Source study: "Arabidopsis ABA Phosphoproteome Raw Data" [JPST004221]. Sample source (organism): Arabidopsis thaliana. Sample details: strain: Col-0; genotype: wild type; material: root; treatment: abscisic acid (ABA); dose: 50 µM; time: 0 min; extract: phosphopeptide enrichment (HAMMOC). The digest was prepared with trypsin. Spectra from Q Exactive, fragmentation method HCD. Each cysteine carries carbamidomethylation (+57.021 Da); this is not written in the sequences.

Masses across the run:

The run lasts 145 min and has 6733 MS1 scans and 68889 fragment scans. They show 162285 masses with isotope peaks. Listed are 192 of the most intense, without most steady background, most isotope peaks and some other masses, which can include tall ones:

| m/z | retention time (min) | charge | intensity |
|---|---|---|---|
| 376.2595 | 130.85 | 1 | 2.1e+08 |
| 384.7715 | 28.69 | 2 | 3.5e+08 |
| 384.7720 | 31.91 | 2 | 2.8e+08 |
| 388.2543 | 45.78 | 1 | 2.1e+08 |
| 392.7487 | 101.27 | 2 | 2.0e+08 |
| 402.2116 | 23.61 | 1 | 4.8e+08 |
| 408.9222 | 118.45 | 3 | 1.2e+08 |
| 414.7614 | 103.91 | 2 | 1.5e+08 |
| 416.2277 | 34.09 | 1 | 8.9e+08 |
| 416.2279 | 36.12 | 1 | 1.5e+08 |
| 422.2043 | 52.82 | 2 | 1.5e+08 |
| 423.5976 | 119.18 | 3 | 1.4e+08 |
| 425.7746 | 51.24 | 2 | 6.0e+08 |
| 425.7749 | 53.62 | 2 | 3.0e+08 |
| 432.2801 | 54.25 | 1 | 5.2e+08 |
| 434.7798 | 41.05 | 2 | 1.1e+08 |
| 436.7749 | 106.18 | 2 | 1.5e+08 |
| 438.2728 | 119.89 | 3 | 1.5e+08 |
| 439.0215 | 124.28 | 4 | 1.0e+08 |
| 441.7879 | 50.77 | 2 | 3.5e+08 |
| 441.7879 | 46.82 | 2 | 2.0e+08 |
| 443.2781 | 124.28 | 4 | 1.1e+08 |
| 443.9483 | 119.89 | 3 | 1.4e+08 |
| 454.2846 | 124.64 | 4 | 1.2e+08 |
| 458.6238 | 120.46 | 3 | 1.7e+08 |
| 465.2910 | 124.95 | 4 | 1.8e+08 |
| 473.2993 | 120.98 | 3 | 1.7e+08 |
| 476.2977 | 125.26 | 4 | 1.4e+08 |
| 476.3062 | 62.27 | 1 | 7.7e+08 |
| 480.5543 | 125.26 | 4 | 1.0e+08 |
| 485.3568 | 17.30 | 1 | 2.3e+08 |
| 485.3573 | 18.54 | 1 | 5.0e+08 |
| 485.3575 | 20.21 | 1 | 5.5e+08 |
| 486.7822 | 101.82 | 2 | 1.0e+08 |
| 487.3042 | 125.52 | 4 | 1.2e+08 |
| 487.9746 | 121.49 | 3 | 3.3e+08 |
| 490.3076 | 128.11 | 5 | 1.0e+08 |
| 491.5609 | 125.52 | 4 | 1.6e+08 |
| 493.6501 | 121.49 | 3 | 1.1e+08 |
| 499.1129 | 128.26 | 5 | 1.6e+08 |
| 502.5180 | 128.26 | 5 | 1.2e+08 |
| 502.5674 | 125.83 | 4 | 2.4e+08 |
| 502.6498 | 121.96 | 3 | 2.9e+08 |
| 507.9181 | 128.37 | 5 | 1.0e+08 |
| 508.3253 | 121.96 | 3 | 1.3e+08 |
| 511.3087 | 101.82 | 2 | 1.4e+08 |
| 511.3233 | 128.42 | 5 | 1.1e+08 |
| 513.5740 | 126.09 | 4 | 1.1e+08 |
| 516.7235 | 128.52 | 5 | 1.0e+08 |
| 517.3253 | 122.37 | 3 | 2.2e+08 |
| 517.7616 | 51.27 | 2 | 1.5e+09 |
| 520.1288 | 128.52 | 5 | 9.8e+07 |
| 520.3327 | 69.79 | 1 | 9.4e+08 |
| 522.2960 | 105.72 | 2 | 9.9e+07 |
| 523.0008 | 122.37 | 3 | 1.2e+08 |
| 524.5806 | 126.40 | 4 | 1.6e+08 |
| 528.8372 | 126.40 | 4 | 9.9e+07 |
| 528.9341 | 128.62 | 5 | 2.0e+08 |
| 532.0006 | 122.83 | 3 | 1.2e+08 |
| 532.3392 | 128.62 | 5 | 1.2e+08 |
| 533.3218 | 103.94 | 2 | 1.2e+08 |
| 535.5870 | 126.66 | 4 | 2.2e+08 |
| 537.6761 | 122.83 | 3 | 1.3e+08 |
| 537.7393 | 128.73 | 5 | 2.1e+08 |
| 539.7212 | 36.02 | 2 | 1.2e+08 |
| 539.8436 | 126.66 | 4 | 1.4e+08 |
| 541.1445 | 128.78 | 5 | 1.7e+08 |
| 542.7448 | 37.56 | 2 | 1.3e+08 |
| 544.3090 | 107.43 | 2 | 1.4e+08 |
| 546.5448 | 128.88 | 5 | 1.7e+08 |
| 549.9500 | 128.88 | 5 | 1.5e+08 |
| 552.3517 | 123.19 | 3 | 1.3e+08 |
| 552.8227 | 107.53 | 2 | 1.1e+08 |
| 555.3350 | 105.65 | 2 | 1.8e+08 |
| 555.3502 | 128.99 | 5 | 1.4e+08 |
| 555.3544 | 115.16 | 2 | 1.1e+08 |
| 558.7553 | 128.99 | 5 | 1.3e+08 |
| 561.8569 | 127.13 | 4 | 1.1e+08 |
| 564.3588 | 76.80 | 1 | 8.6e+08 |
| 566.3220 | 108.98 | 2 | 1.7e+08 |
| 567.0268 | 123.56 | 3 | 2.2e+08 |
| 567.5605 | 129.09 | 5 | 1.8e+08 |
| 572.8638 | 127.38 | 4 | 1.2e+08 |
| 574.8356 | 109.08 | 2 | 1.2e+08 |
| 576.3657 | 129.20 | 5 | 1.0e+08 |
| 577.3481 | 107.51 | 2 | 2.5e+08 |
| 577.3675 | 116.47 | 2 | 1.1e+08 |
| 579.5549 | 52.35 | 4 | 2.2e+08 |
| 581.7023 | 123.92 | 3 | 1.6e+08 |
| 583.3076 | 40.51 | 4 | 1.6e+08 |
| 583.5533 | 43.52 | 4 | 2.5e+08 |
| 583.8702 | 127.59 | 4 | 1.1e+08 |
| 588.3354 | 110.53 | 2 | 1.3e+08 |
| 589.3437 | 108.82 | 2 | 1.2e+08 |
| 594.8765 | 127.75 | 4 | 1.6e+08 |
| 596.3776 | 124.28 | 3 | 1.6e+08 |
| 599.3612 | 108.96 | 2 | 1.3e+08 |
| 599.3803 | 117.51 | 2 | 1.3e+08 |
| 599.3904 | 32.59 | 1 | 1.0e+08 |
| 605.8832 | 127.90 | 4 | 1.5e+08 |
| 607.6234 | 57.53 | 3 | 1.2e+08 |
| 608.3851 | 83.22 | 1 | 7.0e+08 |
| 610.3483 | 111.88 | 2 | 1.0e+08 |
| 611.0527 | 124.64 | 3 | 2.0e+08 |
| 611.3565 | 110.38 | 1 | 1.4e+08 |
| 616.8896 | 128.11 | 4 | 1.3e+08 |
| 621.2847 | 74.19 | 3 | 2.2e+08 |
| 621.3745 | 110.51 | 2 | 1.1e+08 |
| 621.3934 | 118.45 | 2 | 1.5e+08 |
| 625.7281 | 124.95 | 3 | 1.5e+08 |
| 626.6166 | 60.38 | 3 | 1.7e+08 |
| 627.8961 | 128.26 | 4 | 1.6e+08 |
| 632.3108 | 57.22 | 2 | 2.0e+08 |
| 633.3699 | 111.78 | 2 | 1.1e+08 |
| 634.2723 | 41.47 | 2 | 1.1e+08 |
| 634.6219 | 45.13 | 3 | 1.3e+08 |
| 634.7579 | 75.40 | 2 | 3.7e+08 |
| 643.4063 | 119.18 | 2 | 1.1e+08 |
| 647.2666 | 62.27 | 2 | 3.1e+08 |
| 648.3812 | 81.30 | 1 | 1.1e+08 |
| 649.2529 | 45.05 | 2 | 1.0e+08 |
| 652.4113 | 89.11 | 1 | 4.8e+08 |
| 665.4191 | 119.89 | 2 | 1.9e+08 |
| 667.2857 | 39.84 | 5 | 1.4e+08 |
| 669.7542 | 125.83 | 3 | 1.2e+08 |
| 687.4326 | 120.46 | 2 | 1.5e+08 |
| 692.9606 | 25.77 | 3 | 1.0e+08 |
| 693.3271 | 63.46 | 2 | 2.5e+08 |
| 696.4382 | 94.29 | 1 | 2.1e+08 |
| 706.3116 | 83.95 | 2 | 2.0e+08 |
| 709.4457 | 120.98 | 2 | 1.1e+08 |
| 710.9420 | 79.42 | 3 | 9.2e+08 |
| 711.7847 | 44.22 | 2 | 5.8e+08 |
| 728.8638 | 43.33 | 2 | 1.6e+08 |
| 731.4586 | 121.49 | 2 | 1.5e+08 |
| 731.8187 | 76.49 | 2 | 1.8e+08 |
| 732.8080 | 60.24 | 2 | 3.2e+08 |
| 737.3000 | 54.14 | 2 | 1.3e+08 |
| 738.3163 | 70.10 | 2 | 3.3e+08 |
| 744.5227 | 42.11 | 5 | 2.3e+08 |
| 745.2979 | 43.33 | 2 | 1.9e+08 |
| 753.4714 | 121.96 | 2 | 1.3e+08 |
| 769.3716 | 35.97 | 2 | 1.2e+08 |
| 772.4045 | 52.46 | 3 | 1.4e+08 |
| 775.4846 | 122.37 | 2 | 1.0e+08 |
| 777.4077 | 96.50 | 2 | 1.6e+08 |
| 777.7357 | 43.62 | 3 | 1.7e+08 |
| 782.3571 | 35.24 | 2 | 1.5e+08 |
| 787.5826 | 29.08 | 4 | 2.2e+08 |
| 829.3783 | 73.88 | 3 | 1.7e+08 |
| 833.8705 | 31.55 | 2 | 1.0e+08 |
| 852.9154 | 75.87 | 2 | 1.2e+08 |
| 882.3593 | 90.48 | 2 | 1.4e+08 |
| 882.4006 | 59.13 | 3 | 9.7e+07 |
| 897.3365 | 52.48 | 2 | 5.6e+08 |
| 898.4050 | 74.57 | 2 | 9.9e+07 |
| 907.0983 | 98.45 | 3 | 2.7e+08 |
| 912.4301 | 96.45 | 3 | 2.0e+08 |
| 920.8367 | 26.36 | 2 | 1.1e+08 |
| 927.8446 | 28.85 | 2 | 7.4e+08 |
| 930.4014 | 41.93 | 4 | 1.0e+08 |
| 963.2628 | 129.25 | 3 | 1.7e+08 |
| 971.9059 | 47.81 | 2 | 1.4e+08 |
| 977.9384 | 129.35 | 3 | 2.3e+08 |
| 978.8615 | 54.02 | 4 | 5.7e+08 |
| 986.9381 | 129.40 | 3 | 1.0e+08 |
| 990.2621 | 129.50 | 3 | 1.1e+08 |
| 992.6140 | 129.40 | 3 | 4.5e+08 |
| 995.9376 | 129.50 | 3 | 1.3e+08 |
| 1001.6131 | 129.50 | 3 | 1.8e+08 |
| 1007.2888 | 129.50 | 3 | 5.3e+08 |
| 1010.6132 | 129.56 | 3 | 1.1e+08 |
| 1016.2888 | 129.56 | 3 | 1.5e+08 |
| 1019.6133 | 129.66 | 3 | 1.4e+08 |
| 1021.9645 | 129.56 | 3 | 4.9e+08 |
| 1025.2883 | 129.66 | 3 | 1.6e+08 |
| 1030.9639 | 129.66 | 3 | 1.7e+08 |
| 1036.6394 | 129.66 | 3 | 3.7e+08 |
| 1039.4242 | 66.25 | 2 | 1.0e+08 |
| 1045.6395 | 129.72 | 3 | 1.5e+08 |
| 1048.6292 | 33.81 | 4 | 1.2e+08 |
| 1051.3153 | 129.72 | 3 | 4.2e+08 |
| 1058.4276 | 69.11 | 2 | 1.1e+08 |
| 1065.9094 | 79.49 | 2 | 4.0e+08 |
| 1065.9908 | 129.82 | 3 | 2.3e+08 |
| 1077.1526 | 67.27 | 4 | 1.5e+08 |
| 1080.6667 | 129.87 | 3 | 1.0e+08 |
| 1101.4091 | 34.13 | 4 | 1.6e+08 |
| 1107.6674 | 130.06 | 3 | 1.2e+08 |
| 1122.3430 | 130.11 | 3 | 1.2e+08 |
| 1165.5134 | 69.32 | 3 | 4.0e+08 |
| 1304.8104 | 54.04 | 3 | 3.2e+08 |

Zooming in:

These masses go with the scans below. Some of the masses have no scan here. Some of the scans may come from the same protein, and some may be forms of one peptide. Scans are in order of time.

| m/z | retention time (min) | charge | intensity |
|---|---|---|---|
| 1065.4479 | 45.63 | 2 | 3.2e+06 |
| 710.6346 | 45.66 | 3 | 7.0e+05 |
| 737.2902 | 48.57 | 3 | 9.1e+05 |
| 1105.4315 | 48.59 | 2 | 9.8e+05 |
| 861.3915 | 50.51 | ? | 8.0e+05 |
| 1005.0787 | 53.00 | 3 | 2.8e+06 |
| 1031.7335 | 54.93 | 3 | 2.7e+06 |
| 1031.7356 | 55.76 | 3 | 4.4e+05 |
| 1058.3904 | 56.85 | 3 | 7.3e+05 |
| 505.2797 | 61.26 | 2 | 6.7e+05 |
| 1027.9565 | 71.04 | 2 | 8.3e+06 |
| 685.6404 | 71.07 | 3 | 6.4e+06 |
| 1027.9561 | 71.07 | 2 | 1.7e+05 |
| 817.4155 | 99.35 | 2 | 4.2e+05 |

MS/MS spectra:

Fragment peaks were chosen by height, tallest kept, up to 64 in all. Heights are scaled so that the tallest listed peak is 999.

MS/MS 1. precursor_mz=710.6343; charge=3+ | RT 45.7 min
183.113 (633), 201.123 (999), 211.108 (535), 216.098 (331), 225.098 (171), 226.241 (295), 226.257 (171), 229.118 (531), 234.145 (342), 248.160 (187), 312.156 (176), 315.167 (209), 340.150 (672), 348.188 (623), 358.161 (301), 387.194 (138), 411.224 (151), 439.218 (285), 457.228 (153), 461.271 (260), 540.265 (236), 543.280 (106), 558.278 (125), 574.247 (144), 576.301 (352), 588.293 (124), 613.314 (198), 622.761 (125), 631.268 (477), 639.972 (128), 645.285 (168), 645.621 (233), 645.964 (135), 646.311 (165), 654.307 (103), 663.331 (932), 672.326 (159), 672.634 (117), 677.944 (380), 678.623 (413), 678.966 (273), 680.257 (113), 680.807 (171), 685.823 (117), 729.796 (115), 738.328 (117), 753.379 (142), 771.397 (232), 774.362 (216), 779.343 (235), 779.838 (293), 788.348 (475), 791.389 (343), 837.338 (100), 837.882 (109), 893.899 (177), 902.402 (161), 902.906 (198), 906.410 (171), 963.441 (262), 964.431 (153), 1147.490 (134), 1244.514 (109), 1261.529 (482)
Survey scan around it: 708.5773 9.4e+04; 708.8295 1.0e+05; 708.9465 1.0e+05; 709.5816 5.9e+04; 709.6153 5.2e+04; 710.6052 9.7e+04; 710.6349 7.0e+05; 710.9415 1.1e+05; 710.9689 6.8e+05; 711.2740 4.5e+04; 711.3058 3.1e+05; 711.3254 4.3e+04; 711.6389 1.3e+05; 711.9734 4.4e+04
Labelled peaks: 201.12: a2; 211.11: b2-H2O; 216.10: internal-TN; 229.12: b2; 234.15: y2; 315.17: internal-VTN; 340.15: b3-H2O; 348.19: y3; 358.16: b3; 387.19: y7-H2O²⁺; 439.22: b4-H2O; 457.23: b4; 461.27: y4; 540.27: b5-H2O; 558.28: b5; 574.25: y11-H3PO4²⁺; 576.30: y5; 631.27: y12-H3PO4²⁺; 646.31: y6-NH3; 654.31: b6-H2O; 663.33: y6; 672.33: b6; 680.26: y12²⁺; 680.81: y13-H3PO4²⁺; 729.80: y13²⁺; 753.38: b7-H2O; 771.40: b7; 774.36: y7-NH3; 788.35: y15-H3PO4²⁺; 791.39: y7; 837.34: y15²⁺; 837.88: y16-H3PO4²⁺; 902.40: y17-H3PO4²⁺; 902.91: y17-H3PO4²⁺ isotope; 906.41: y8; 963.44: y9; 1147.49: y11-H3PO4; 1261.53: y12-H3PO4
Putative IDs:
1) EVEVTNVNS[Phospho]DGDQSDINSK: 0.99
From: Protein CROWDED NUCLEI 1 (CRWN1, F4HRT5)

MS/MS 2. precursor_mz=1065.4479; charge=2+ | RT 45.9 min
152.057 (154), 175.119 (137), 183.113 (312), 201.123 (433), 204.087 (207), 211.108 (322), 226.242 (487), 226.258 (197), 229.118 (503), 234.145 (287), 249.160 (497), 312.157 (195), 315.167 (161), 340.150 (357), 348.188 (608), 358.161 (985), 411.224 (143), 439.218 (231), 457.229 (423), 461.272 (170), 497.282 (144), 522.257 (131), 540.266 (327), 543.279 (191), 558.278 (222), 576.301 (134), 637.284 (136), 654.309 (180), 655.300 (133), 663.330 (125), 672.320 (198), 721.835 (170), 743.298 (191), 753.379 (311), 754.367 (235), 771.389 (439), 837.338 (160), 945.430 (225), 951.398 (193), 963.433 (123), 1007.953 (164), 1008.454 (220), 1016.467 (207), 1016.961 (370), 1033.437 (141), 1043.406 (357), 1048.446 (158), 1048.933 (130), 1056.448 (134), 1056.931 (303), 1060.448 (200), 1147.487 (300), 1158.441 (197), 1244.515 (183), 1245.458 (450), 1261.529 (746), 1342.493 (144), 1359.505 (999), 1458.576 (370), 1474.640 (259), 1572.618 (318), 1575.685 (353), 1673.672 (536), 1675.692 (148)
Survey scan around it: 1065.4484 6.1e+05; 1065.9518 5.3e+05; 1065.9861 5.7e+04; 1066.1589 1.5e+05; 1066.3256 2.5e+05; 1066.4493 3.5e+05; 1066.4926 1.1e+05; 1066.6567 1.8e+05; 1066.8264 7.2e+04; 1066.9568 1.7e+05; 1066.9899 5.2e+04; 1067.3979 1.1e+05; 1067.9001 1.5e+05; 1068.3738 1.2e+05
The same neutral mass as scan 1, at another charge and at about the same time. A modification may sit on another residue here, which would move the fragments between the two sites. Recurring here: scan 1's b5, b6, b7, y2, y3, y4, y5 and y15²⁺.
Labelled peaks: 201.12: a2; 211.11: b2-H2O; 229.12: b2; 234.15: y2; 315.17: internal-VTN; 340.15: b3-H2O; 348.19: y3; 358.16: b3; 439.22: b4-H2O; 457.23: b4; 461.27: y4; 540.27: b5-H2O; 558.28: b5; 576.30: y5; 654.31: b6-H2O; 655.30: b6-NH3; 672.32: b6; 743.30: y6; 753.38: b7-H2O; 754.37: b7-NH3; 771.39: b7; 837.34: y15²⁺; 945.43: y9-H3PO4; 951.40: y17²⁺; 1016.47: precursor-H3PO4²⁺; 1016.96: precursor-H3PO4²⁺ isotope; 1043.41: y9; 1056.45: precursor-H2O²⁺; 1056.93: precursor-NH3²⁺; 1060.45: y10-H3PO4; 1147.49: y11-H3PO4; 1158.44: y10; 1245.46: y11; 1261.53: y12-H3PO4; 1342.49: y12-NH3; 1359.51: y12; 1458.58: y13; 1474.64: y14-H3PO4; 1572.62: y14; 1575.69: y15-H3PO4; 1673.67: y15
Putative IDs:
1) EVEVTNVNSDGDQS[Phospho]DINSK: 0.99
From: Protein CROWDED NUCLEI 1 (CRWN1, F4HRT5)

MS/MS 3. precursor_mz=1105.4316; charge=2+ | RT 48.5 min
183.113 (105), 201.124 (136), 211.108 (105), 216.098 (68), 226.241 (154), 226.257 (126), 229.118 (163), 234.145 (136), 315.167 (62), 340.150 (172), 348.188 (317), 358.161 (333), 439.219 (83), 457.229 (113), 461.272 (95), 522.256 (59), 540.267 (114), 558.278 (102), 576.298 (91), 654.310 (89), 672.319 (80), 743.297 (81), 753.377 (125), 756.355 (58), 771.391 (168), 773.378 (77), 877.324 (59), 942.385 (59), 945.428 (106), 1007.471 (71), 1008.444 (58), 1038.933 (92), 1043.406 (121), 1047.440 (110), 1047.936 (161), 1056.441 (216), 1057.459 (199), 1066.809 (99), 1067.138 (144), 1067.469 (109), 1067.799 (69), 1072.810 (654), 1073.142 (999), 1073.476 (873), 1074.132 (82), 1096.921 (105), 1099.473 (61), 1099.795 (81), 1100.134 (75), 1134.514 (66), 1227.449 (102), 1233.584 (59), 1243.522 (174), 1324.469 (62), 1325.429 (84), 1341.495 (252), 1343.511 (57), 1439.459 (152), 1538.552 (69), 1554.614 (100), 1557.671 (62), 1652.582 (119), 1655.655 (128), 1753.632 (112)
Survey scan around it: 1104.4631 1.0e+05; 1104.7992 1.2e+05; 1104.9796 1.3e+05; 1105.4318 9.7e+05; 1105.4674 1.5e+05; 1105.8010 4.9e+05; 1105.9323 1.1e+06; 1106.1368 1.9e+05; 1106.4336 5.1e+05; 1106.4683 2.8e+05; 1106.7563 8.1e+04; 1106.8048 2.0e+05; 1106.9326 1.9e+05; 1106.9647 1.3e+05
Against scan 2, the neutral mass is about 79.97 Da heavier. The peaks in common include that scan's b6, b7, y2, y3, y4, y5, y6 and y9. Moved by the same mass, divided by the ion's charge: scan 2's y11 to 1325.43, y13 to 1538.55, y14 to 1652.58, y15 to 1753.63, y15²⁺ to 877.32.
Labelled peaks: 201.12: a2; 211.11: b2-H2O; 216.10: internal-TN; 229.12: b2; 234.15: y2; 315.17: internal-VTN; 340.15: b3-H2O; 348.19: y3; 358.16: b3; 439.22: b4-H2O; 457.23: b4; 461.27: y4; 540.27: b5-H2O; 558.28: b5; 576.30: y5; 654.31: b6-H2O; 672.32: b6; 743.30: y6; 753.38: b7-H2O; 771.39: b7; 773.38: y7-H3PO4; 877.32: y15²⁺; 942.39: y17-H3PO4²⁺; 945.43: y9-H3PO4; 1043.41: y9; 1056.44: precursor-H3PO4²⁺; 1096.92: precursor-NH3²⁺; 1227.45: y11-H3PO4; 1325.43: y11; 1341.50: y12-H3PO4; 1538.55: y13; 1554.61: y14-H3PO4; 1652.58: y14; 1655.66: y15-H3PO4; 1753.63: y15
Putative IDs:
1) EVEVTNVNS[Phospho]DGDQS[Phospho]DINSK: 0.99
From: Protein CROWDED NUCLEI 1 (CRWN1, F4HRT5)

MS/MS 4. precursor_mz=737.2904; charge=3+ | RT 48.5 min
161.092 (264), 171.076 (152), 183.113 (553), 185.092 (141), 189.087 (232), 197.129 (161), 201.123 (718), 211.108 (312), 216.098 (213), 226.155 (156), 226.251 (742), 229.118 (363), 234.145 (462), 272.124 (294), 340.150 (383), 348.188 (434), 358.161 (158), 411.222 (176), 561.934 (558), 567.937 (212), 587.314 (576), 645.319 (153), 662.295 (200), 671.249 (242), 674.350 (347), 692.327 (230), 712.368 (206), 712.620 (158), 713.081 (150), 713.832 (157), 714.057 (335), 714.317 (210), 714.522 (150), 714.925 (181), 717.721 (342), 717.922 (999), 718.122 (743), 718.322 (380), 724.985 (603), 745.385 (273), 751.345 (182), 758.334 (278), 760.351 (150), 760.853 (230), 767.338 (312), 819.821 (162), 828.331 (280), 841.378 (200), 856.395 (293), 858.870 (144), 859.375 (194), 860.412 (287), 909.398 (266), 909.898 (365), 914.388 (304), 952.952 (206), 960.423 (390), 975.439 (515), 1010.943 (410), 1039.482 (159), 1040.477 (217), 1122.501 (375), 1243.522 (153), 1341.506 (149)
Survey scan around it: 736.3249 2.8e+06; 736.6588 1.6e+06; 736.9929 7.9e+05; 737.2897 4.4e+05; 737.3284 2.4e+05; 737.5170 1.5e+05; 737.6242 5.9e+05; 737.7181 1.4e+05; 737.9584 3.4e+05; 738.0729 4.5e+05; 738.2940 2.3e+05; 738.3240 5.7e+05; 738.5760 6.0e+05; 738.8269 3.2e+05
The same neutral mass as scan 3, in a different charge state and at about the same time. Shared peaks include that scan's b2, b3, y2 and y3.
Labelled peaks: 201.12: a2; 211.11: b2-H2O; 229.12: b2; 234.15: y2; 340.15: b3-H2O; 348.19: y3; 358.16: b3; 645.32: y6-H3PO4; 671.25: y12-H3PO4²⁺; 828.33: y15-H3PO4²⁺; 1341.51: y12-H3PO4
Putative IDs:
1) EVEVTNVNS[Phospho]DGDQS[Phospho]DINSK: 0.90
From: Protein CROWDED NUCLEI 1 (CRWN1, F4HRT5)

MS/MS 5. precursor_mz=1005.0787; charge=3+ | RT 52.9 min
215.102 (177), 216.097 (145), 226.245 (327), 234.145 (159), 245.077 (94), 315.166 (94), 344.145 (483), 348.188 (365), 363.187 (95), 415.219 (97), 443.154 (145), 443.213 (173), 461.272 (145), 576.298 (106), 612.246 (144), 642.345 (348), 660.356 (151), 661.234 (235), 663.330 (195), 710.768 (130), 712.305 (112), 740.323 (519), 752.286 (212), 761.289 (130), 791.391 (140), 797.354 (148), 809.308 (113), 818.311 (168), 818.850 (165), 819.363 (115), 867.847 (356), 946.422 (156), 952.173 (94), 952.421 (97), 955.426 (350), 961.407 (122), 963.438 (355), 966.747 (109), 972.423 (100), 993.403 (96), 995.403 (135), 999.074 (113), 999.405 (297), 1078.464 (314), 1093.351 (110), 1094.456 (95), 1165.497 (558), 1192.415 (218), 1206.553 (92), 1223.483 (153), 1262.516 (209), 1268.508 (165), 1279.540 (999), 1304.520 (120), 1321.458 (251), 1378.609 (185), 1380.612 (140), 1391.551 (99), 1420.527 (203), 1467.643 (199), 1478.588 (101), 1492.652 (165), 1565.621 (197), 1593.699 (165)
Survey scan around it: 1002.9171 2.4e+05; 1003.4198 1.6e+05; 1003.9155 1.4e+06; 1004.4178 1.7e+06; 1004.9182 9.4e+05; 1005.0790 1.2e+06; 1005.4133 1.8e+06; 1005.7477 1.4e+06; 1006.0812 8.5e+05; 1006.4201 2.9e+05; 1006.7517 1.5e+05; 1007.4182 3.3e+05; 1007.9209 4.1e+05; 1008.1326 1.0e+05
Labelled peaks: 216.10: internal-TN; 234.15: y2; 315.17: internal-VTN; 348.19: y3; 461.27: y4; 576.30: y5; 612.25: b11-H3PO4²⁺; 661.23: b11²⁺; 663.33: y6; 710.77: b12²⁺; 712.31: b13-H3PO4²⁺; 752.29: b13-H2O²⁺; 761.29: b13²⁺; 791.39: y7; 797.35: y15²⁺; 809.31: b14-H2O²⁺; 818.31: b14²⁺; 867.85: b15²⁺; 952.42: y18-NH3²⁺; 963.44: y9; 972.42: precursor-H3PO4³⁺; 999.07: precursor-H2O³⁺; 999.41: precursor-NH3³⁺; 1078.46: y10; 1093.35: b9; 1165.50: y11; 1192.42: b10; 1223.48: b11-H3PO4; 1262.52: y12-NH3; 1279.54: y12; 1321.46: b11; 1378.61: y13; 1420.53: b12; 1492.65: y14; 1593.70: y15
Putative IDs:
1) AES[Phospho]ET[Phospho]GTKEVEVTNVNSDGDQSDINSK: 0.45
2) AES[Phospho]ETGT[Phospho]KEVEVTNVNSDGDQSDINSK: 0.35
3) AESET[Phospho]GT[Phospho]KEVEVTNVNSDGDQSDINSK: 0.20
From: Protein CROWDED NUCLEI 1 (CRWN1, F4HRT5)

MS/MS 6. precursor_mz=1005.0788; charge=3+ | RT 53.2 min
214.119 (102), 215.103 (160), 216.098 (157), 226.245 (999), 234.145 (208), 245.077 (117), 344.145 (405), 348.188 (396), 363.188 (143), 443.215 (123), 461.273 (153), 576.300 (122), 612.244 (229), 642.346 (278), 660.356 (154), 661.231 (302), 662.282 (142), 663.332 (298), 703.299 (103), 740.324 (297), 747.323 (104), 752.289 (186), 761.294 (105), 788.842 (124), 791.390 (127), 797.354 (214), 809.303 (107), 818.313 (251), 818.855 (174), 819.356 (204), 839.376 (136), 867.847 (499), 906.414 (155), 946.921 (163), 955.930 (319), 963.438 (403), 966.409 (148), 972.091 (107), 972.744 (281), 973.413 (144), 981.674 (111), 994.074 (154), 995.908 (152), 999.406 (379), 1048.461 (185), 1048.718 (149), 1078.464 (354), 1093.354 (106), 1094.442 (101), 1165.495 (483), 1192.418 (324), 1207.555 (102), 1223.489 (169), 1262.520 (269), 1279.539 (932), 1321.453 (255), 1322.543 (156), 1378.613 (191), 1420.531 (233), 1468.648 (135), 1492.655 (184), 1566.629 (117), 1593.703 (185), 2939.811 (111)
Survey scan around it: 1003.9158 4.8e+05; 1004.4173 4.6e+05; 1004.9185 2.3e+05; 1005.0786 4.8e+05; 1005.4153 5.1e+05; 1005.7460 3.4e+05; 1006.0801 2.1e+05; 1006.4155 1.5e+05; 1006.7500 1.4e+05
Labelled peaks: 214.12: internal-NV; 216.10: internal-TN; 234.15: y2; 348.19: y3; 461.27: y4; 576.30: y5; 612.24: b11-H3PO4²⁺; 661.23: b11²⁺; 663.33: y6; 752.29: b13-H2O²⁺; 761.29: b13²⁺; 788.84: y15-NH3²⁺; 791.39: y7; 797.35: y15²⁺; 809.30: b14-H2O²⁺; 818.31: b14²⁺; 818.86: b15-H3PO4²⁺; 819.36: b15-H3PO4²⁺ isotope; 867.85: b15²⁺; 906.41: y8; 963.44: y9; 999.41: precursor-NH3³⁺; 1078.46: y10; 1093.35: b9; 1094.44: b10-H3PO4; 1165.50: y11; 1192.42: b10; 1223.49: b11-H3PO4; 1262.52: y12-NH3; 1279.54: y12; 1321.45: b11; 1322.54: b12-H3PO4; 1378.61: y13; 1420.53: b12; 1492.66: y14; 1593.70: y15
Putative IDs:
1) AES[Phospho]ET[Phospho]GTKEVEVTNVNSDGDQSDINSK: 0.45
2) AES[Phospho]ETGT[Phospho]KEVEVTNVNSDGDQSDINSK: 0.35
3) AESET[Phospho]GT[Phospho]KEVEVTNVNSDGDQSDINSK: 0.20
From: Protein CROWDED NUCLEI 1 (CRWN1, F4HRT5)

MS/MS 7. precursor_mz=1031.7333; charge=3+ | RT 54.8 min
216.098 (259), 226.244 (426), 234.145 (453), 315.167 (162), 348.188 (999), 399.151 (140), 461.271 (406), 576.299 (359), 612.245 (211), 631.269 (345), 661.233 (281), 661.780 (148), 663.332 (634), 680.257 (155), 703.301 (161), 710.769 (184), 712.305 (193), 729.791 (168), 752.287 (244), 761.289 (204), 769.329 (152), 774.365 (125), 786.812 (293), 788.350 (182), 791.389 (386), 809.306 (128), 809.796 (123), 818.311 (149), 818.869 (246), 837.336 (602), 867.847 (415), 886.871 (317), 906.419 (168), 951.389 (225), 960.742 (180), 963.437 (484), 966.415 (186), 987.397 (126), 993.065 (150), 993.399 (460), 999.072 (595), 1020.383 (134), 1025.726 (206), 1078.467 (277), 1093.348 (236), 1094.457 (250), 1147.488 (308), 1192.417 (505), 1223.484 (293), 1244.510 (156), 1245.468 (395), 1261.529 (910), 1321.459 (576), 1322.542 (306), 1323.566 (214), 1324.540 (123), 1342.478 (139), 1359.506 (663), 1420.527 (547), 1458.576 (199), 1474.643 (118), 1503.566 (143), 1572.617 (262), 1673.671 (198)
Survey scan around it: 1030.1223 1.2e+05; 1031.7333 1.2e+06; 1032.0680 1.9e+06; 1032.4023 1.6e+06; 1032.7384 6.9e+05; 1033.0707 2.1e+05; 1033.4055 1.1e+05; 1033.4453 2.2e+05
Labelled peaks: 216.10: internal-TN; 234.15: y2; 315.17: internal-VTN; 348.19: y3; 399.15: b4-H3PO4; 461.27: y4; 576.30: y5; 612.25: b11-H3PO4²⁺; 631.27: y12-H3PO4²⁺; 661.23: b11²⁺; 661.78: b12-H3PO4²⁺; 663.33: y6; 680.26: y12²⁺; 710.77: b12²⁺; 712.31: b13-H3PO4²⁺; 729.79: y13²⁺; 752.29: b13-H2O²⁺; 761.29: b13²⁺; 769.33: b14-H3PO4²⁺; 774.37: y7-NH3; 786.81: y14²⁺; 788.35: y15-H3PO4²⁺; 791.39: y7; 809.31: b14-H2O²⁺; 809.80: b14-NH3²⁺; 818.31: b14²⁺; 837.34: y15²⁺; 867.85: b15²⁺; 886.87: y16²⁺; 906.42: y8; 951.39: y17²⁺; 963.44: y9; 999.07: precursor-H3PO4³⁺; 1025.73: precursor-H2O³⁺; 1078.47: y10; 1093.35: b9; 1147.49: y11-H3PO4; 1192.42: b10; 1223.48: b11-H3PO4; 1245.47: y11; 1261.53: y12-H3PO4; 1321.46: b11; 1322.54: b12-H3PO4; 1342.48: y12-NH3; 1359.51: y12; 1420.53: b12; 1458.58: y13; 1474.64: y14-H3PO4; 1503.57: b13-H2O; 1572.62: y14; 1673.67: y15
Putative IDs:
1) AES[Phospho]ETGT[Phospho]KEVEVTNVNS[Phospho]DGDQSDINSK: 0.40
2) AES[Phospho]ET[Phospho]GTKEVEVTNVNS[Phospho]DGDQSDINSK: 0.35
3) AESET[Phospho]GT[Phospho]KEVEVTNVNS[Phospho]DGDQSDINSK: 0.15
From: Protein CROWDED NUCLEI 1 (CRWN1, F4HRT5)

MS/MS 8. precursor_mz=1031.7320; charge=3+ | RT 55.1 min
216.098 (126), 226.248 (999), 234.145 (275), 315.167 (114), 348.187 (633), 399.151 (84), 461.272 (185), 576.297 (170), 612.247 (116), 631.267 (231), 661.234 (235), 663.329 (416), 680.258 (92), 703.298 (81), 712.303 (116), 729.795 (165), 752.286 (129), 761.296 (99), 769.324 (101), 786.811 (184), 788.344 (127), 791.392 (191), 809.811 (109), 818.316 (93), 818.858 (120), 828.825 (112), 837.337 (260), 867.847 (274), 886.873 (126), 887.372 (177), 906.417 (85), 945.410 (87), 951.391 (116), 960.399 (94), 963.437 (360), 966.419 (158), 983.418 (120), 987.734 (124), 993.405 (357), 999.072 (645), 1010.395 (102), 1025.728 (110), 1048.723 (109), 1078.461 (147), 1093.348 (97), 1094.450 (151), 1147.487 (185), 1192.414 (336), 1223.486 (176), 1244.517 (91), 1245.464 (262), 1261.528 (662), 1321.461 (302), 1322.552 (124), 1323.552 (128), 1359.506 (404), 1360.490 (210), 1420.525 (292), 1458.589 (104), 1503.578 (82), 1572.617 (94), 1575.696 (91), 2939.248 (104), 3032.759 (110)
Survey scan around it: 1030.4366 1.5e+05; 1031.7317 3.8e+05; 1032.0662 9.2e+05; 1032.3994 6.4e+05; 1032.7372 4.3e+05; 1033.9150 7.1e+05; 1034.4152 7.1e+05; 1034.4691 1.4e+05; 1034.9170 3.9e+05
Labelled peaks: 216.10: internal-TN; 234.15: y2; 315.17: internal-VTN; 348.19: y3; 399.15: b4-H3PO4; 461.27: y4; 576.30: y5; 612.25: b11-H3PO4²⁺; 631.27: y12-H3PO4²⁺; 661.23: b11²⁺; 663.33: y6; 680.26: y12²⁺; 712.30: b13-H3PO4²⁺; 729.80: y13²⁺; 752.29: b13-H2O²⁺; 761.30: b13²⁺; 769.32: b14-H3PO4²⁺; 786.81: y14²⁺; 788.34: y15-H3PO4²⁺; 791.39: y7; 818.32: b14²⁺; 818.86: b15-H3PO4²⁺; 828.83: y15-NH3²⁺; 837.34: y15²⁺; 867.85: b15²⁺; 886.87: y16²⁺; 887.37: y16²⁺ isotope; 906.42: y8; 951.39: y17²⁺; 963.44: y9; 999.07: precursor-H3PO4³⁺; 1025.73: precursor-H2O³⁺; 1078.46: y10; 1093.35: b9; 1094.45: b10-H3PO4; 1147.49: y11-H3PO4; 1192.41: b10; 1223.49: b11-H3PO4; 1245.46: y11; 1261.53: y12-H3PO4; 1321.46: b11; 1322.55: b12-H3PO4; 1323.55: b12-H3PO4 isotope; 1359.51: y12; 1420.53: b12; 1503.58: b13-H2O; 1572.62: y14; 1575.70: y15-H3PO4
Putative IDs:
1) AES[Phospho]ET[Phospho]GTKEVEVTNVNS[Phospho]DGDQSDINSK: 0.40
2) AES[Phospho]ETGT[Phospho]KEVEVTNVNS[Phospho]DGDQSDINSK: 0.35
3) AESET[Phospho]GT[Phospho]KEVEVTNVNS[Phospho]DGDQSDINSK: 0.20
From: Protein CROWDED NUCLEI 1 (CRWN1, F4HRT5)

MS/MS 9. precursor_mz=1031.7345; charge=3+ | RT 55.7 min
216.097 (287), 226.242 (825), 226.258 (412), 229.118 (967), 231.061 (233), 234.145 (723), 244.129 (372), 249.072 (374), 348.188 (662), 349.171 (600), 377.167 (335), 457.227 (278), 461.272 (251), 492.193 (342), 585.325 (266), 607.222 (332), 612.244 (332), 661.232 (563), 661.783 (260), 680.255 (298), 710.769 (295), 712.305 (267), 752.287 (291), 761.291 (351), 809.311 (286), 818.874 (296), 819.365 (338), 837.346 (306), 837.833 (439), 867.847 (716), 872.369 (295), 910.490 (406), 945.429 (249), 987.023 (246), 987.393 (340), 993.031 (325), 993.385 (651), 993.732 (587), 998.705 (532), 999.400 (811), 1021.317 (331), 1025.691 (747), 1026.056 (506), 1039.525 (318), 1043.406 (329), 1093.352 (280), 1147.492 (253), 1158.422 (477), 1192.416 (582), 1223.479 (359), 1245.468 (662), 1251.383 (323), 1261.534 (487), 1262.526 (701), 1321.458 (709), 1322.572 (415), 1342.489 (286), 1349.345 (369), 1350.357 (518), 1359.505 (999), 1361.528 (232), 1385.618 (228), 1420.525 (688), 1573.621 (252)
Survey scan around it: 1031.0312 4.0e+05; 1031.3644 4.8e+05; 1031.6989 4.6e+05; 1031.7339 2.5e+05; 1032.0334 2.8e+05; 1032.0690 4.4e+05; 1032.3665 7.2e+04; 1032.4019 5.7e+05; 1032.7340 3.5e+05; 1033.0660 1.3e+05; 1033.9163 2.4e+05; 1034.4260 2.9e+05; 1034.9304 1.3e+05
Labelled peaks: 216.10: internal-TN; 229.12: internal-EV; 234.15: y2; 348.19: y3; 457.23: internal-EVEV; 461.27: y4; 612.24: b11-H3PO4²⁺; 661.23: b11²⁺; 661.78: b12-H3PO4²⁺; 680.26: y12²⁺; 710.77: b12²⁺; 712.31: b13-H3PO4²⁺; 752.29: b13-H2O²⁺; 761.29: b13²⁺; 809.31: b14-H2O²⁺; 867.85: b15²⁺; 945.43: y9-H3PO4; 1026.06: precursor-NH3³⁺; 1043.41: y9; 1093.35: b9; 1147.49: y11-H3PO4; 1158.42: y10; 1192.42: b10; 1223.48: b11-H3PO4; 1245.47: y11; 1261.53: y12-H3PO4; 1262.53: y12-H3PO4 isotope; 1321.46: b11; 1342.49: y12-NH3; 1359.51: y12; 1420.53: b12
Putative IDs:
1) AES[Phospho]ET[Phospho]GTKEVEVTNVNSDGDQS[Phospho]DINSK: 0.35
2) AES[Phospho]ETGT[Phospho]KEVEVTNVNSDGDQS[Phospho]DINSK: 0.30
3) AESET[Phospho]GT[Phospho]KEVEVTNVNSDGDQS[Phospho]DINSK: 0.20
4) another sequence or form: 0.15
From: Protein CROWDED NUCLEI 1 (CRWN1, F4HRT5)

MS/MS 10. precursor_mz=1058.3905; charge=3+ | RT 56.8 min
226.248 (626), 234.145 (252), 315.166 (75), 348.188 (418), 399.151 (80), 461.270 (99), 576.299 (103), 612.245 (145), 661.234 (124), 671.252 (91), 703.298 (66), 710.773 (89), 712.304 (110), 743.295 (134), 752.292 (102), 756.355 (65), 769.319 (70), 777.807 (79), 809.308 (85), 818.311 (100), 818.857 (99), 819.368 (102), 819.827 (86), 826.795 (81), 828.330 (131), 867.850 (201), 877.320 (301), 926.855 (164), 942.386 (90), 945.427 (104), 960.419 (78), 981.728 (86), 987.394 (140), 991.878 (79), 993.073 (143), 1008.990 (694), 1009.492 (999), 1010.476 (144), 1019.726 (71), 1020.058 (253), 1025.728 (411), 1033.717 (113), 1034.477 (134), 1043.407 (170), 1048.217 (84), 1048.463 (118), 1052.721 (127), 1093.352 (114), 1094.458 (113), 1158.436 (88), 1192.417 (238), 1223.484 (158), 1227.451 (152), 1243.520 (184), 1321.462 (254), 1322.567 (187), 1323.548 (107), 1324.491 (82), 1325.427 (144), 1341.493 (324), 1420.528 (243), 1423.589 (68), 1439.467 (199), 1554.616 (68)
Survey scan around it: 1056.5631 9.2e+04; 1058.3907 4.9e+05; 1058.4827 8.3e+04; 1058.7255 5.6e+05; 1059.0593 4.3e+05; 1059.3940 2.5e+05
Labelled peaks: 234.15: y2; 315.17: internal-VTN; 348.19: y3; 399.15: b4-H3PO4; 461.27: y4; 576.30: y5; 612.25: b11-H3PO4²⁺; 661.23: b11²⁺; 671.25: y12-H3PO4²⁺; 710.77: b12²⁺; 712.30: b13-H3PO4²⁺; 743.30: y6; 752.29: b13-H2O²⁺; 769.32: b14-H3PO4²⁺; 777.81: y14-H3PO4²⁺; 809.31: b14-H2O²⁺; 818.31: b14²⁺; 818.86: b15-H3PO4²⁺; 826.80: y14²⁺; 828.33: y15-H3PO4²⁺; 867.85: b15²⁺; 877.32: y15²⁺; 926.86: y16²⁺; 942.39: y17-H3PO4²⁺; 945.43: y9-H3PO4; 1025.73: precursor-H3PO4³⁺; 1043.41: y9; 1052.72: precursor-NH3³⁺; 1093.35: b9; 1158.44: y10; 1192.42: b10; 1223.48: b11-H3PO4; 1227.45: y11-H3PO4; 1321.46: b11; 1325.43: y11; 1341.49: y12-H3PO4; 1420.53: b12; 1423.59: b13-H3PO4; 1439.47: y12; 1554.62: y14-H3PO4
Putative IDs:
1) AES[Phospho]ET[Phospho]GTKEVEVTNVNS[Phospho]DGDQS[Phospho]DINSK: 0.40
2) AES[Phospho]ETGT[Phospho]KEVEVTNVNS[Phospho]DGDQS[Phospho]DINSK: 0.35
3) AESET[Phospho]GT[Phospho]KEVEVTNVNS[Phospho]DGDQS[Phospho]DINSK: 0.15
From: Protein CROWDED NUCLEI 1 (CRWN1, F4HRT5)

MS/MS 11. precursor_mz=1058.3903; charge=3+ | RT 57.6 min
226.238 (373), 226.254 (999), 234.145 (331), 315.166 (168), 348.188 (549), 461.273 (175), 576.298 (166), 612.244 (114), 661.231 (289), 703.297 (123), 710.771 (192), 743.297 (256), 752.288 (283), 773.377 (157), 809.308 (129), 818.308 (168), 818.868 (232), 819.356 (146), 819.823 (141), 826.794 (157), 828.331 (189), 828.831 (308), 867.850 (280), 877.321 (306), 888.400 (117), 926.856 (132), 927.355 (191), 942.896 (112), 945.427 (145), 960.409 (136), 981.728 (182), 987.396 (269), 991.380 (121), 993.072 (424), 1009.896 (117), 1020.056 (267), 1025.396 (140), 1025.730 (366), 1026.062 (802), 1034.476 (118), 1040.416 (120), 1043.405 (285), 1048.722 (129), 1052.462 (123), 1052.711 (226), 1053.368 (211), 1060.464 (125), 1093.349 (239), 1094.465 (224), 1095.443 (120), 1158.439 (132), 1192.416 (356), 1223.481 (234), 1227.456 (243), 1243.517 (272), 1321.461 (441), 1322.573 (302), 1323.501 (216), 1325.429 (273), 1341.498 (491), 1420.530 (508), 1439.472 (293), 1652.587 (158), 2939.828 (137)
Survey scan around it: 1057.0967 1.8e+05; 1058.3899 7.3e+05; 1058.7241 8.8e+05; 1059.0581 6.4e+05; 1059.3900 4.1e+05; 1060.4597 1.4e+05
Labelled peaks: 234.15: y2; 315.17: internal-VTN; 348.19: y3; 461.27: y4; 576.30: y5; 612.24: b11-H3PO4²⁺; 661.23: b11²⁺; 710.77: b12²⁺; 743.30: y6; 752.29: b13-H2O²⁺; 773.38: y7-H3PO4; 809.31: b14-H2O²⁺; 818.31: b14²⁺; 818.87: b15-H3PO4²⁺; 826.79: y14²⁺; 828.33: y15-H3PO4²⁺; 828.83: y15-H3PO4²⁺ isotope; 867.85: b15²⁺; 877.32: y15²⁺; 888.40: y8-H3PO4; 926.86: y16²⁺; 927.36: y16²⁺ isotope; 945.43: y9-H3PO4; 991.38: y17²⁺; 1025.40: y9-H2O; 1025.73: precursor-H3PO4³⁺; 1026.06: precursor-H3PO4³⁺ isotope; 1043.41: y9; 1052.71: precursor-NH3³⁺; 1060.46: y10-H3PO4; 1093.35: b9; 1158.44: y10; 1192.42: b10; 1223.48: b11-H3PO4; 1227.46: y11-H3PO4; 1321.46: b11; 1325.43: y11; 1341.50: y12-H3PO4; 1420.53: b12; 1439.47: y12; 1652.59: y14
Putative IDs:
1) AES[Phospho]ET[Phospho]GTKEVEVTNVNS[Phospho]DGDQS[Phospho]DINSK: 0.45
2) AES[Phospho]ETGT[Phospho]KEVEVTNVNS[Phospho]DGDQS[Phospho]DINSK: 0.30
3) AESET[Phospho]GT[Phospho]KEVEVTNVNS[Phospho]DGDQS[Phospho]DINSK: 0.15
From: Protein CROWDED NUCLEI 1 (CRWN1, F4HRT5)

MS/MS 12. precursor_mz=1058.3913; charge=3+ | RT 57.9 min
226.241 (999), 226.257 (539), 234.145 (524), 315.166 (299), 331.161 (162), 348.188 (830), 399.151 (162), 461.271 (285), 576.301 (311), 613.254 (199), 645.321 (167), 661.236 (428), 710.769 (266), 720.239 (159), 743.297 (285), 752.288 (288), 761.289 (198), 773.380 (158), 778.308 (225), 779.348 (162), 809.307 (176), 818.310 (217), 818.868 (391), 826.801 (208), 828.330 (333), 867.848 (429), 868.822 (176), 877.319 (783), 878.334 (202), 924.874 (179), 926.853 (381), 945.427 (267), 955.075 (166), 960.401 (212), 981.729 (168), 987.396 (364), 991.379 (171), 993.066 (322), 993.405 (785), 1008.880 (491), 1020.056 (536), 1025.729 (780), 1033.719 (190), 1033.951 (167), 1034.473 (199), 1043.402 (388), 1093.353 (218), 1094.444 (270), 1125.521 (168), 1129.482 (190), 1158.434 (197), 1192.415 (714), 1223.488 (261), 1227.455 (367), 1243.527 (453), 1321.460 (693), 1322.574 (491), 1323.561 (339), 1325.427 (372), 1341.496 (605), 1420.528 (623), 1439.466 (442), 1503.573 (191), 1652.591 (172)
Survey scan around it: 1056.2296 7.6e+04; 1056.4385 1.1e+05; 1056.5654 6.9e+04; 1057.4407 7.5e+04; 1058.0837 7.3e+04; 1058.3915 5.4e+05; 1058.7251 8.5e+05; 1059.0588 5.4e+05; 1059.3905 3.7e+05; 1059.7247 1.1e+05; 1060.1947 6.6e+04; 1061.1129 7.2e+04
Labelled peaks: 234.15: y2; 315.17: internal-VTN; 331.16: y3-NH3; 348.19: y3; 399.15: b4-H3PO4; 461.27: y4; 576.30: y5; 645.32: y6-H3PO4; 661.24: b11²⁺; 710.77: b12²⁺; 720.24: y12²⁺; 743.30: y6; 752.29: b13-H2O²⁺; 761.29: b13²⁺; 773.38: y7-H3PO4; 809.31: b14-H2O²⁺; 818.31: b14²⁺; 818.87: b15-H3PO4²⁺; 826.80: y14²⁺; 828.33: y15-H3PO4²⁺; 867.85: b15²⁺; 877.32: y15²⁺; 924.87: b16²⁺; 926.85: y16²⁺; 945.43: y9-H3PO4; 991.38: y17²⁺; 1025.73: precursor-H3PO4³⁺; 1043.40: y9; 1093.35: b9; 1094.44: b10-H3PO4; 1158.43: y10; 1192.42: b10; 1223.49: b11-H3PO4; 1227.46: y11-H3PO4; 1321.46: b11; 1325.43: y11; 1341.50: y12-H3PO4; 1420.53: b12; 1439.47: y12; 1503.57: b13-H2O; 1652.59: y14
Putative IDs:
1) AES[Phospho]ETGT[Phospho]KEVEVTNVNS[Phospho]DGDQS[Phospho]DINSK: 0.40
2) AES[Phospho]ET[Phospho]GTKEVEVTNVNS[Phospho]DGDQS[Phospho]DINSK: 0.40
3) AESET[Phospho]GT[Phospho]KEVEVTNVNS[Phospho]DGDQS[Phospho]DINSK: 0.15
From: Protein CROWDED NUCLEI 1 (CRWN1, F4HRT5)

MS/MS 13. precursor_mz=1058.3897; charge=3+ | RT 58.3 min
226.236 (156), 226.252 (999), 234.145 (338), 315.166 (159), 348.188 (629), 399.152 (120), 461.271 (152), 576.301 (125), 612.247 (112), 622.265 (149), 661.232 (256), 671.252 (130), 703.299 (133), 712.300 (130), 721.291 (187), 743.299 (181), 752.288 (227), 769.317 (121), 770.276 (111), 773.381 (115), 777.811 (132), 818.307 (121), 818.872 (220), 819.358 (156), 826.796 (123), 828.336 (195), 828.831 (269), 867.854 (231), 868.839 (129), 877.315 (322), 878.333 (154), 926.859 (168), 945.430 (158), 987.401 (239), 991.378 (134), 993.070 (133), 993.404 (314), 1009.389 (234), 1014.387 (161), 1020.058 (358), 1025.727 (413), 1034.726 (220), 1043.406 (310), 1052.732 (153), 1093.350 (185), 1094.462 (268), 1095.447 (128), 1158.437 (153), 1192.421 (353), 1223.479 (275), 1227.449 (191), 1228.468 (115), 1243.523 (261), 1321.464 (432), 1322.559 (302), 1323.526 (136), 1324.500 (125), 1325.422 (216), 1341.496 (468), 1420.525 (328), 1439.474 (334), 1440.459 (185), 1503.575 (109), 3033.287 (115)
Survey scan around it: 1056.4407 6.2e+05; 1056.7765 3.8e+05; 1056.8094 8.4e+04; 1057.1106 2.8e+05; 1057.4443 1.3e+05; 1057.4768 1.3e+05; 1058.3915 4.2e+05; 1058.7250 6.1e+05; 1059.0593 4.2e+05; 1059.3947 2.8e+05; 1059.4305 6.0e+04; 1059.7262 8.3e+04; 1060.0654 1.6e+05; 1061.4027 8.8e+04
Labelled peaks: 234.15: y2; 315.17: internal-VTN; 348.19: y3; 399.15: b4-H3PO4; 461.27: y4; 576.30: y5; 612.25: b11-H3PO4²⁺; 661.23: b11²⁺; 671.25: y12-H3PO4²⁺; 712.30: b13-H3PO4²⁺; 743.30: y6; 752.29: b13-H2O²⁺; 769.32: b14-H3PO4²⁺; 773.38: y7-H3PO4; 777.81: y14-H3PO4²⁺; 818.31: b14²⁺; 818.87: b15-H3PO4²⁺; 826.80: y14²⁺; 828.34: y15-H3PO4²⁺; 828.83: y15-H3PO4²⁺ isotope; 867.85: b15²⁺; 877.32: y15²⁺; 926.86: y16²⁺; 945.43: y9-H3PO4; 991.38: y17²⁺; 1025.73: precursor-H3PO4³⁺; 1043.41: y9; 1093.35: b9; 1158.44: y10; 1192.42: b10; 1223.48: b11-H3PO4; 1227.45: y11-H3PO4; 1321.46: b11; 1322.56: b12-H3PO4; 1325.42: y11; 1341.50: y12-H3PO4; 1420.53: b12; 1439.47: y12; 1503.58: b13-H2O
Putative IDs:
1) AES[Phospho]ETGT[Phospho]KEVEVTNVNS[Phospho]DGDQS[Phospho]DINSK: 0.45
2) AES[Phospho]ET[Phospho]GTKEVEVTNVNS[Phospho]DGDQS[Phospho]DINSK: 0.35
3) AESET[Phospho]GT[Phospho]KEVEVTNVNS[Phospho]DGDQS[Phospho]DINSK: 0.15
From: Protein CROWDED NUCLEI 1 (CRWN1, F4HRT5)

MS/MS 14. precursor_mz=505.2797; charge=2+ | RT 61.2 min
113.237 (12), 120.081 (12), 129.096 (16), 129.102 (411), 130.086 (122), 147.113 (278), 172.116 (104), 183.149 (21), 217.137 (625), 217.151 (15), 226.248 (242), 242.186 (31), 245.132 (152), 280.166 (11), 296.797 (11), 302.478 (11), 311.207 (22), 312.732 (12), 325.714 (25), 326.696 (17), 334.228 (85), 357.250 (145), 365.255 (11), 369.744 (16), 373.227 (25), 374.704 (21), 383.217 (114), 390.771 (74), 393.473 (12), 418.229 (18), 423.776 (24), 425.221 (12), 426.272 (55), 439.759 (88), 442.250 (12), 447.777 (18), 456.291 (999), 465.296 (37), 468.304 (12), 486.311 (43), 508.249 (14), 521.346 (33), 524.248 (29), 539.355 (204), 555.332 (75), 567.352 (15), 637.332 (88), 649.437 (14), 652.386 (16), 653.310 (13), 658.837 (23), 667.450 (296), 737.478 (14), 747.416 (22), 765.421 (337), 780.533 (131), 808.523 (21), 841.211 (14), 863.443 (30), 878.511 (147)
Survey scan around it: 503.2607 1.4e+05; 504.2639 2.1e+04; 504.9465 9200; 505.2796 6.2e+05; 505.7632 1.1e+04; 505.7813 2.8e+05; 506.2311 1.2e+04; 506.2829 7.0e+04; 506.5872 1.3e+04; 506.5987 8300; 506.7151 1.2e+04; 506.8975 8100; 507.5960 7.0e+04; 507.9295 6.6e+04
Labelled peaks: 129.10: y1-H2O; 130.09: y1-NH3; 147.11: y1; 217.14: a2; 242.19: y2-H2O; 245.13: b2; 326.70: b6-H3PO4²⁺; 334.23: y6-H3PO4²⁺; 357.25: y3; 373.23: b3; 374.70: y6-NH3²⁺; 383.22: y6²⁺; 390.77: y7-H3PO4²⁺; 426.27: y4-H3PO4; 439.76: y7²⁺; 456.29: precursor-H3PO4²⁺; 468.30: b4-H2O; 486.31: b4; 524.25: y4; 539.36: y5-H3PO4; 555.33: b5-H3PO4; 637.33: y5; 652.39: b6-H3PO4; 653.31: b5; 667.45: y6-H3PO4; 747.42: y6-H2O; 765.42: y6; 780.53: y7-H3PO4; 863.44: b7; 878.51: y7
Putative IDs:
1) MLKLS[Phospho]PIK: 0.99
From: Protein CROWDED NUCLEI 1 (CRWN1, F4HRT5)

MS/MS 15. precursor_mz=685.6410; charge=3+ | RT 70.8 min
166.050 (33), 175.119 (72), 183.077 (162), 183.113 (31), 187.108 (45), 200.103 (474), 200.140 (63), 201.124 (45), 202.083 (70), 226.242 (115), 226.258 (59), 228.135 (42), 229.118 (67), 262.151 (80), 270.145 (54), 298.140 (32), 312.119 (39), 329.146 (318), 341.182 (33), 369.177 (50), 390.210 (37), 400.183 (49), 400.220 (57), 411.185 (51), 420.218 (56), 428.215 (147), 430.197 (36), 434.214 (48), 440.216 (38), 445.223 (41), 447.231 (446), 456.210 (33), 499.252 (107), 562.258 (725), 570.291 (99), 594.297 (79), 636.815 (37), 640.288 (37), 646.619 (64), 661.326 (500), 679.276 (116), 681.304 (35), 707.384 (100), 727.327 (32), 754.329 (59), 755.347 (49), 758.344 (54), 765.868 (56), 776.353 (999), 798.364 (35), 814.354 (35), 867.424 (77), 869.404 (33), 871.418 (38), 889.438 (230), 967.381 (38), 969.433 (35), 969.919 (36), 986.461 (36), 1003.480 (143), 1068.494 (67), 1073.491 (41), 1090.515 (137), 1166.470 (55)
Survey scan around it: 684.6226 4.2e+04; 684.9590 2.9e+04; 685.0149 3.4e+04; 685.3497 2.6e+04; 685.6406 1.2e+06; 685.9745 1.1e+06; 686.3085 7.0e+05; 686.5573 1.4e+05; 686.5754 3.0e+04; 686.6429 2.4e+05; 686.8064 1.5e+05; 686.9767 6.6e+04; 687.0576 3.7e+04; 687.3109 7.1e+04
Labelled peaks: 175.12: y1; 183.08: b2-NH3; 183.11: internal-LS-H2O; 200.10: b2; 200.14: internal-NL-CO; 201.12: internal-LS; 202.08: internal-SN; 228.14: internal-NL; 229.12: internal-EV; 262.15: y2; 312.12: b3-NH3; 329.15: b3; 390.21: y3; 400.18: internal-VDGQ; 400.22: a4; 411.19: b4-NH3; 428.22: b4; 430.20: internal-SNLD; 445.22: y8²⁺; 447.23: y4; 499.25: b5; 562.26: y5; 570.29: b6; 636.82: y12-H3PO4²⁺; 661.33: y6; 758.34: y7-H2O; 776.35: y7; 814.35: y15²⁺; 867.42: b9-H3PO4; 889.44: y8; 986.46: y9-NH3; 1003.48: y9; 1068.49: b11-H3PO4; 1073.49: y10-NH3; 1090.52: y10; 1166.47: b11
Putative IDs:
1) AQEVAADS[Phospho]LSNLDVDGQSR: 0.99
From: Protein CROWDED NUCLEI 1 (CRWN1, F4HRT5)

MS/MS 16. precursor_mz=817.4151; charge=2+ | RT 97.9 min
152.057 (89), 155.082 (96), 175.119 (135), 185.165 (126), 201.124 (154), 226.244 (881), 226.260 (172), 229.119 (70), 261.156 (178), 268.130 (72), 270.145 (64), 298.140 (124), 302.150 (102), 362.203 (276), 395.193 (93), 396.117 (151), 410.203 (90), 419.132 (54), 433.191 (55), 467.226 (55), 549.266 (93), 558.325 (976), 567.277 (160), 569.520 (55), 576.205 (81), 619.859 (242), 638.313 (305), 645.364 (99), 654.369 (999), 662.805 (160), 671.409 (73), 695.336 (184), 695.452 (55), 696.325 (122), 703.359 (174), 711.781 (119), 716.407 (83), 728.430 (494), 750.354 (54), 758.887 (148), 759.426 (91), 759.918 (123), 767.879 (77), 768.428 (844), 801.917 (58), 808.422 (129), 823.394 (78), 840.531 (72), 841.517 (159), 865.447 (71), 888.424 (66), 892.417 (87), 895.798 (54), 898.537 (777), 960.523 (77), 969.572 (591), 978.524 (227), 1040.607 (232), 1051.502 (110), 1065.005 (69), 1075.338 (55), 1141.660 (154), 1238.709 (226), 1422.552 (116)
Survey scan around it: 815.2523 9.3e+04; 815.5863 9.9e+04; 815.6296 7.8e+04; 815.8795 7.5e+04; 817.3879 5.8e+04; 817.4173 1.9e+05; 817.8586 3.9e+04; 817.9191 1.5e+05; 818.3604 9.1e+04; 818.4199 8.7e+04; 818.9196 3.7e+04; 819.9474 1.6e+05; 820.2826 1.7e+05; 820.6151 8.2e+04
Labelled peaks: 201.12: a2; 229.12: b2; 261.16: y3; 270.15: internal-PTA; 298.14: b3-H3PO4; 362.20: y4; 395.19: b4-H3PO4; 396.12: b3; 558.33: y6; 567.28: b6-H3PO4; 576.21: b5-H2O; 619.86: y14²⁺; 638.31: b7-H3PO4; 671.41: y7; 695.34: b8-H3PO4; 703.36: y15²⁺; 728.43: y8; 768.43: precursor-H3PO4²⁺; 841.52: y9; 865.45: b10-H3PO4; 898.54: y10; 969.57: y11; 978.52: b11-H3PO4; 1040.61: y12; 1141.66: y13; 1238.71: y14
Putative IDs:
1) DIS[Phospho]PTAAGLGLPVTGGK: 0.99
From: Protein CROWDED NUCLEI 1 (CRWN1, F4HRT5)

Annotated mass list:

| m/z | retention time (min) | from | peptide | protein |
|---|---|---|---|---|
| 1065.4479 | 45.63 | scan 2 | EVEVTNVNSDGDQS[Phospho]DINSK | CRWN1 |
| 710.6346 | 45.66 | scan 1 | EVEVTNVNS[Phospho]DGDQSDINSK | CRWN1 |
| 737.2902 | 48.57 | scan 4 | EVEVTNVNS[Phospho]DGDQS[Phospho]DINSK | CRWN1 |
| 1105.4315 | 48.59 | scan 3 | EVEVTNVNS[Phospho]DGDQS[Phospho]DINSK | CRWN1 |
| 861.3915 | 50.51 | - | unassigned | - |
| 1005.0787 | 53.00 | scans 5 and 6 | AES[Phospho]ET[Phospho]GTKEVEVTNVNSDGDQSDINSK (site uncertain) | CRWN1 |
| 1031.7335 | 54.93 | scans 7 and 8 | AES[Phospho]ETGT[Phospho]KEVEVTNVNS[Phospho]DGDQSDINSK (site uncertain) | CRWN1 |
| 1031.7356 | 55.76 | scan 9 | AES[Phospho]ET[Phospho]GTKEVEVTNVNSDGDQS[Phospho]DINSK (site uncertain) | CRWN1 |
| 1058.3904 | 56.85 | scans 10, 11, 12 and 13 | AES[Phospho]ET[Phospho]GTKEVEVTNVNS[Phospho]DGDQS[Phospho]DINSK (site uncertain) | CRWN1 |
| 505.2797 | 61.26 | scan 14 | MLKLS[Phospho]PIK | CRWN1 |
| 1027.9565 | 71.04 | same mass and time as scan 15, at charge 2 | AQEVAADS[Phospho]LSNLDVDGQSR | CRWN1 |
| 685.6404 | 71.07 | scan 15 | AQEVAADS[Phospho]LSNLDVDGQSR | CRWN1 |
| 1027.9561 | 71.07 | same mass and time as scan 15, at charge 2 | AQEVAADS[Phospho]LSNLDVDGQSR | CRWN1 |
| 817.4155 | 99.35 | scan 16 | DIS[Phospho]PTAAGLGLPVTGGK | CRWN1 |

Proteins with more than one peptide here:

- Scans 1, 2, 3, 4, 5, 6, 7, 8, 9, 10, 11, 12, 13, 14, 15 and 16: 5 peptides of Protein CROWDED NUCLEI 1 (CRWN1, F4HRT5). These scans cover residues 772-788, 799-806 and 849-894 of its 1132 residues.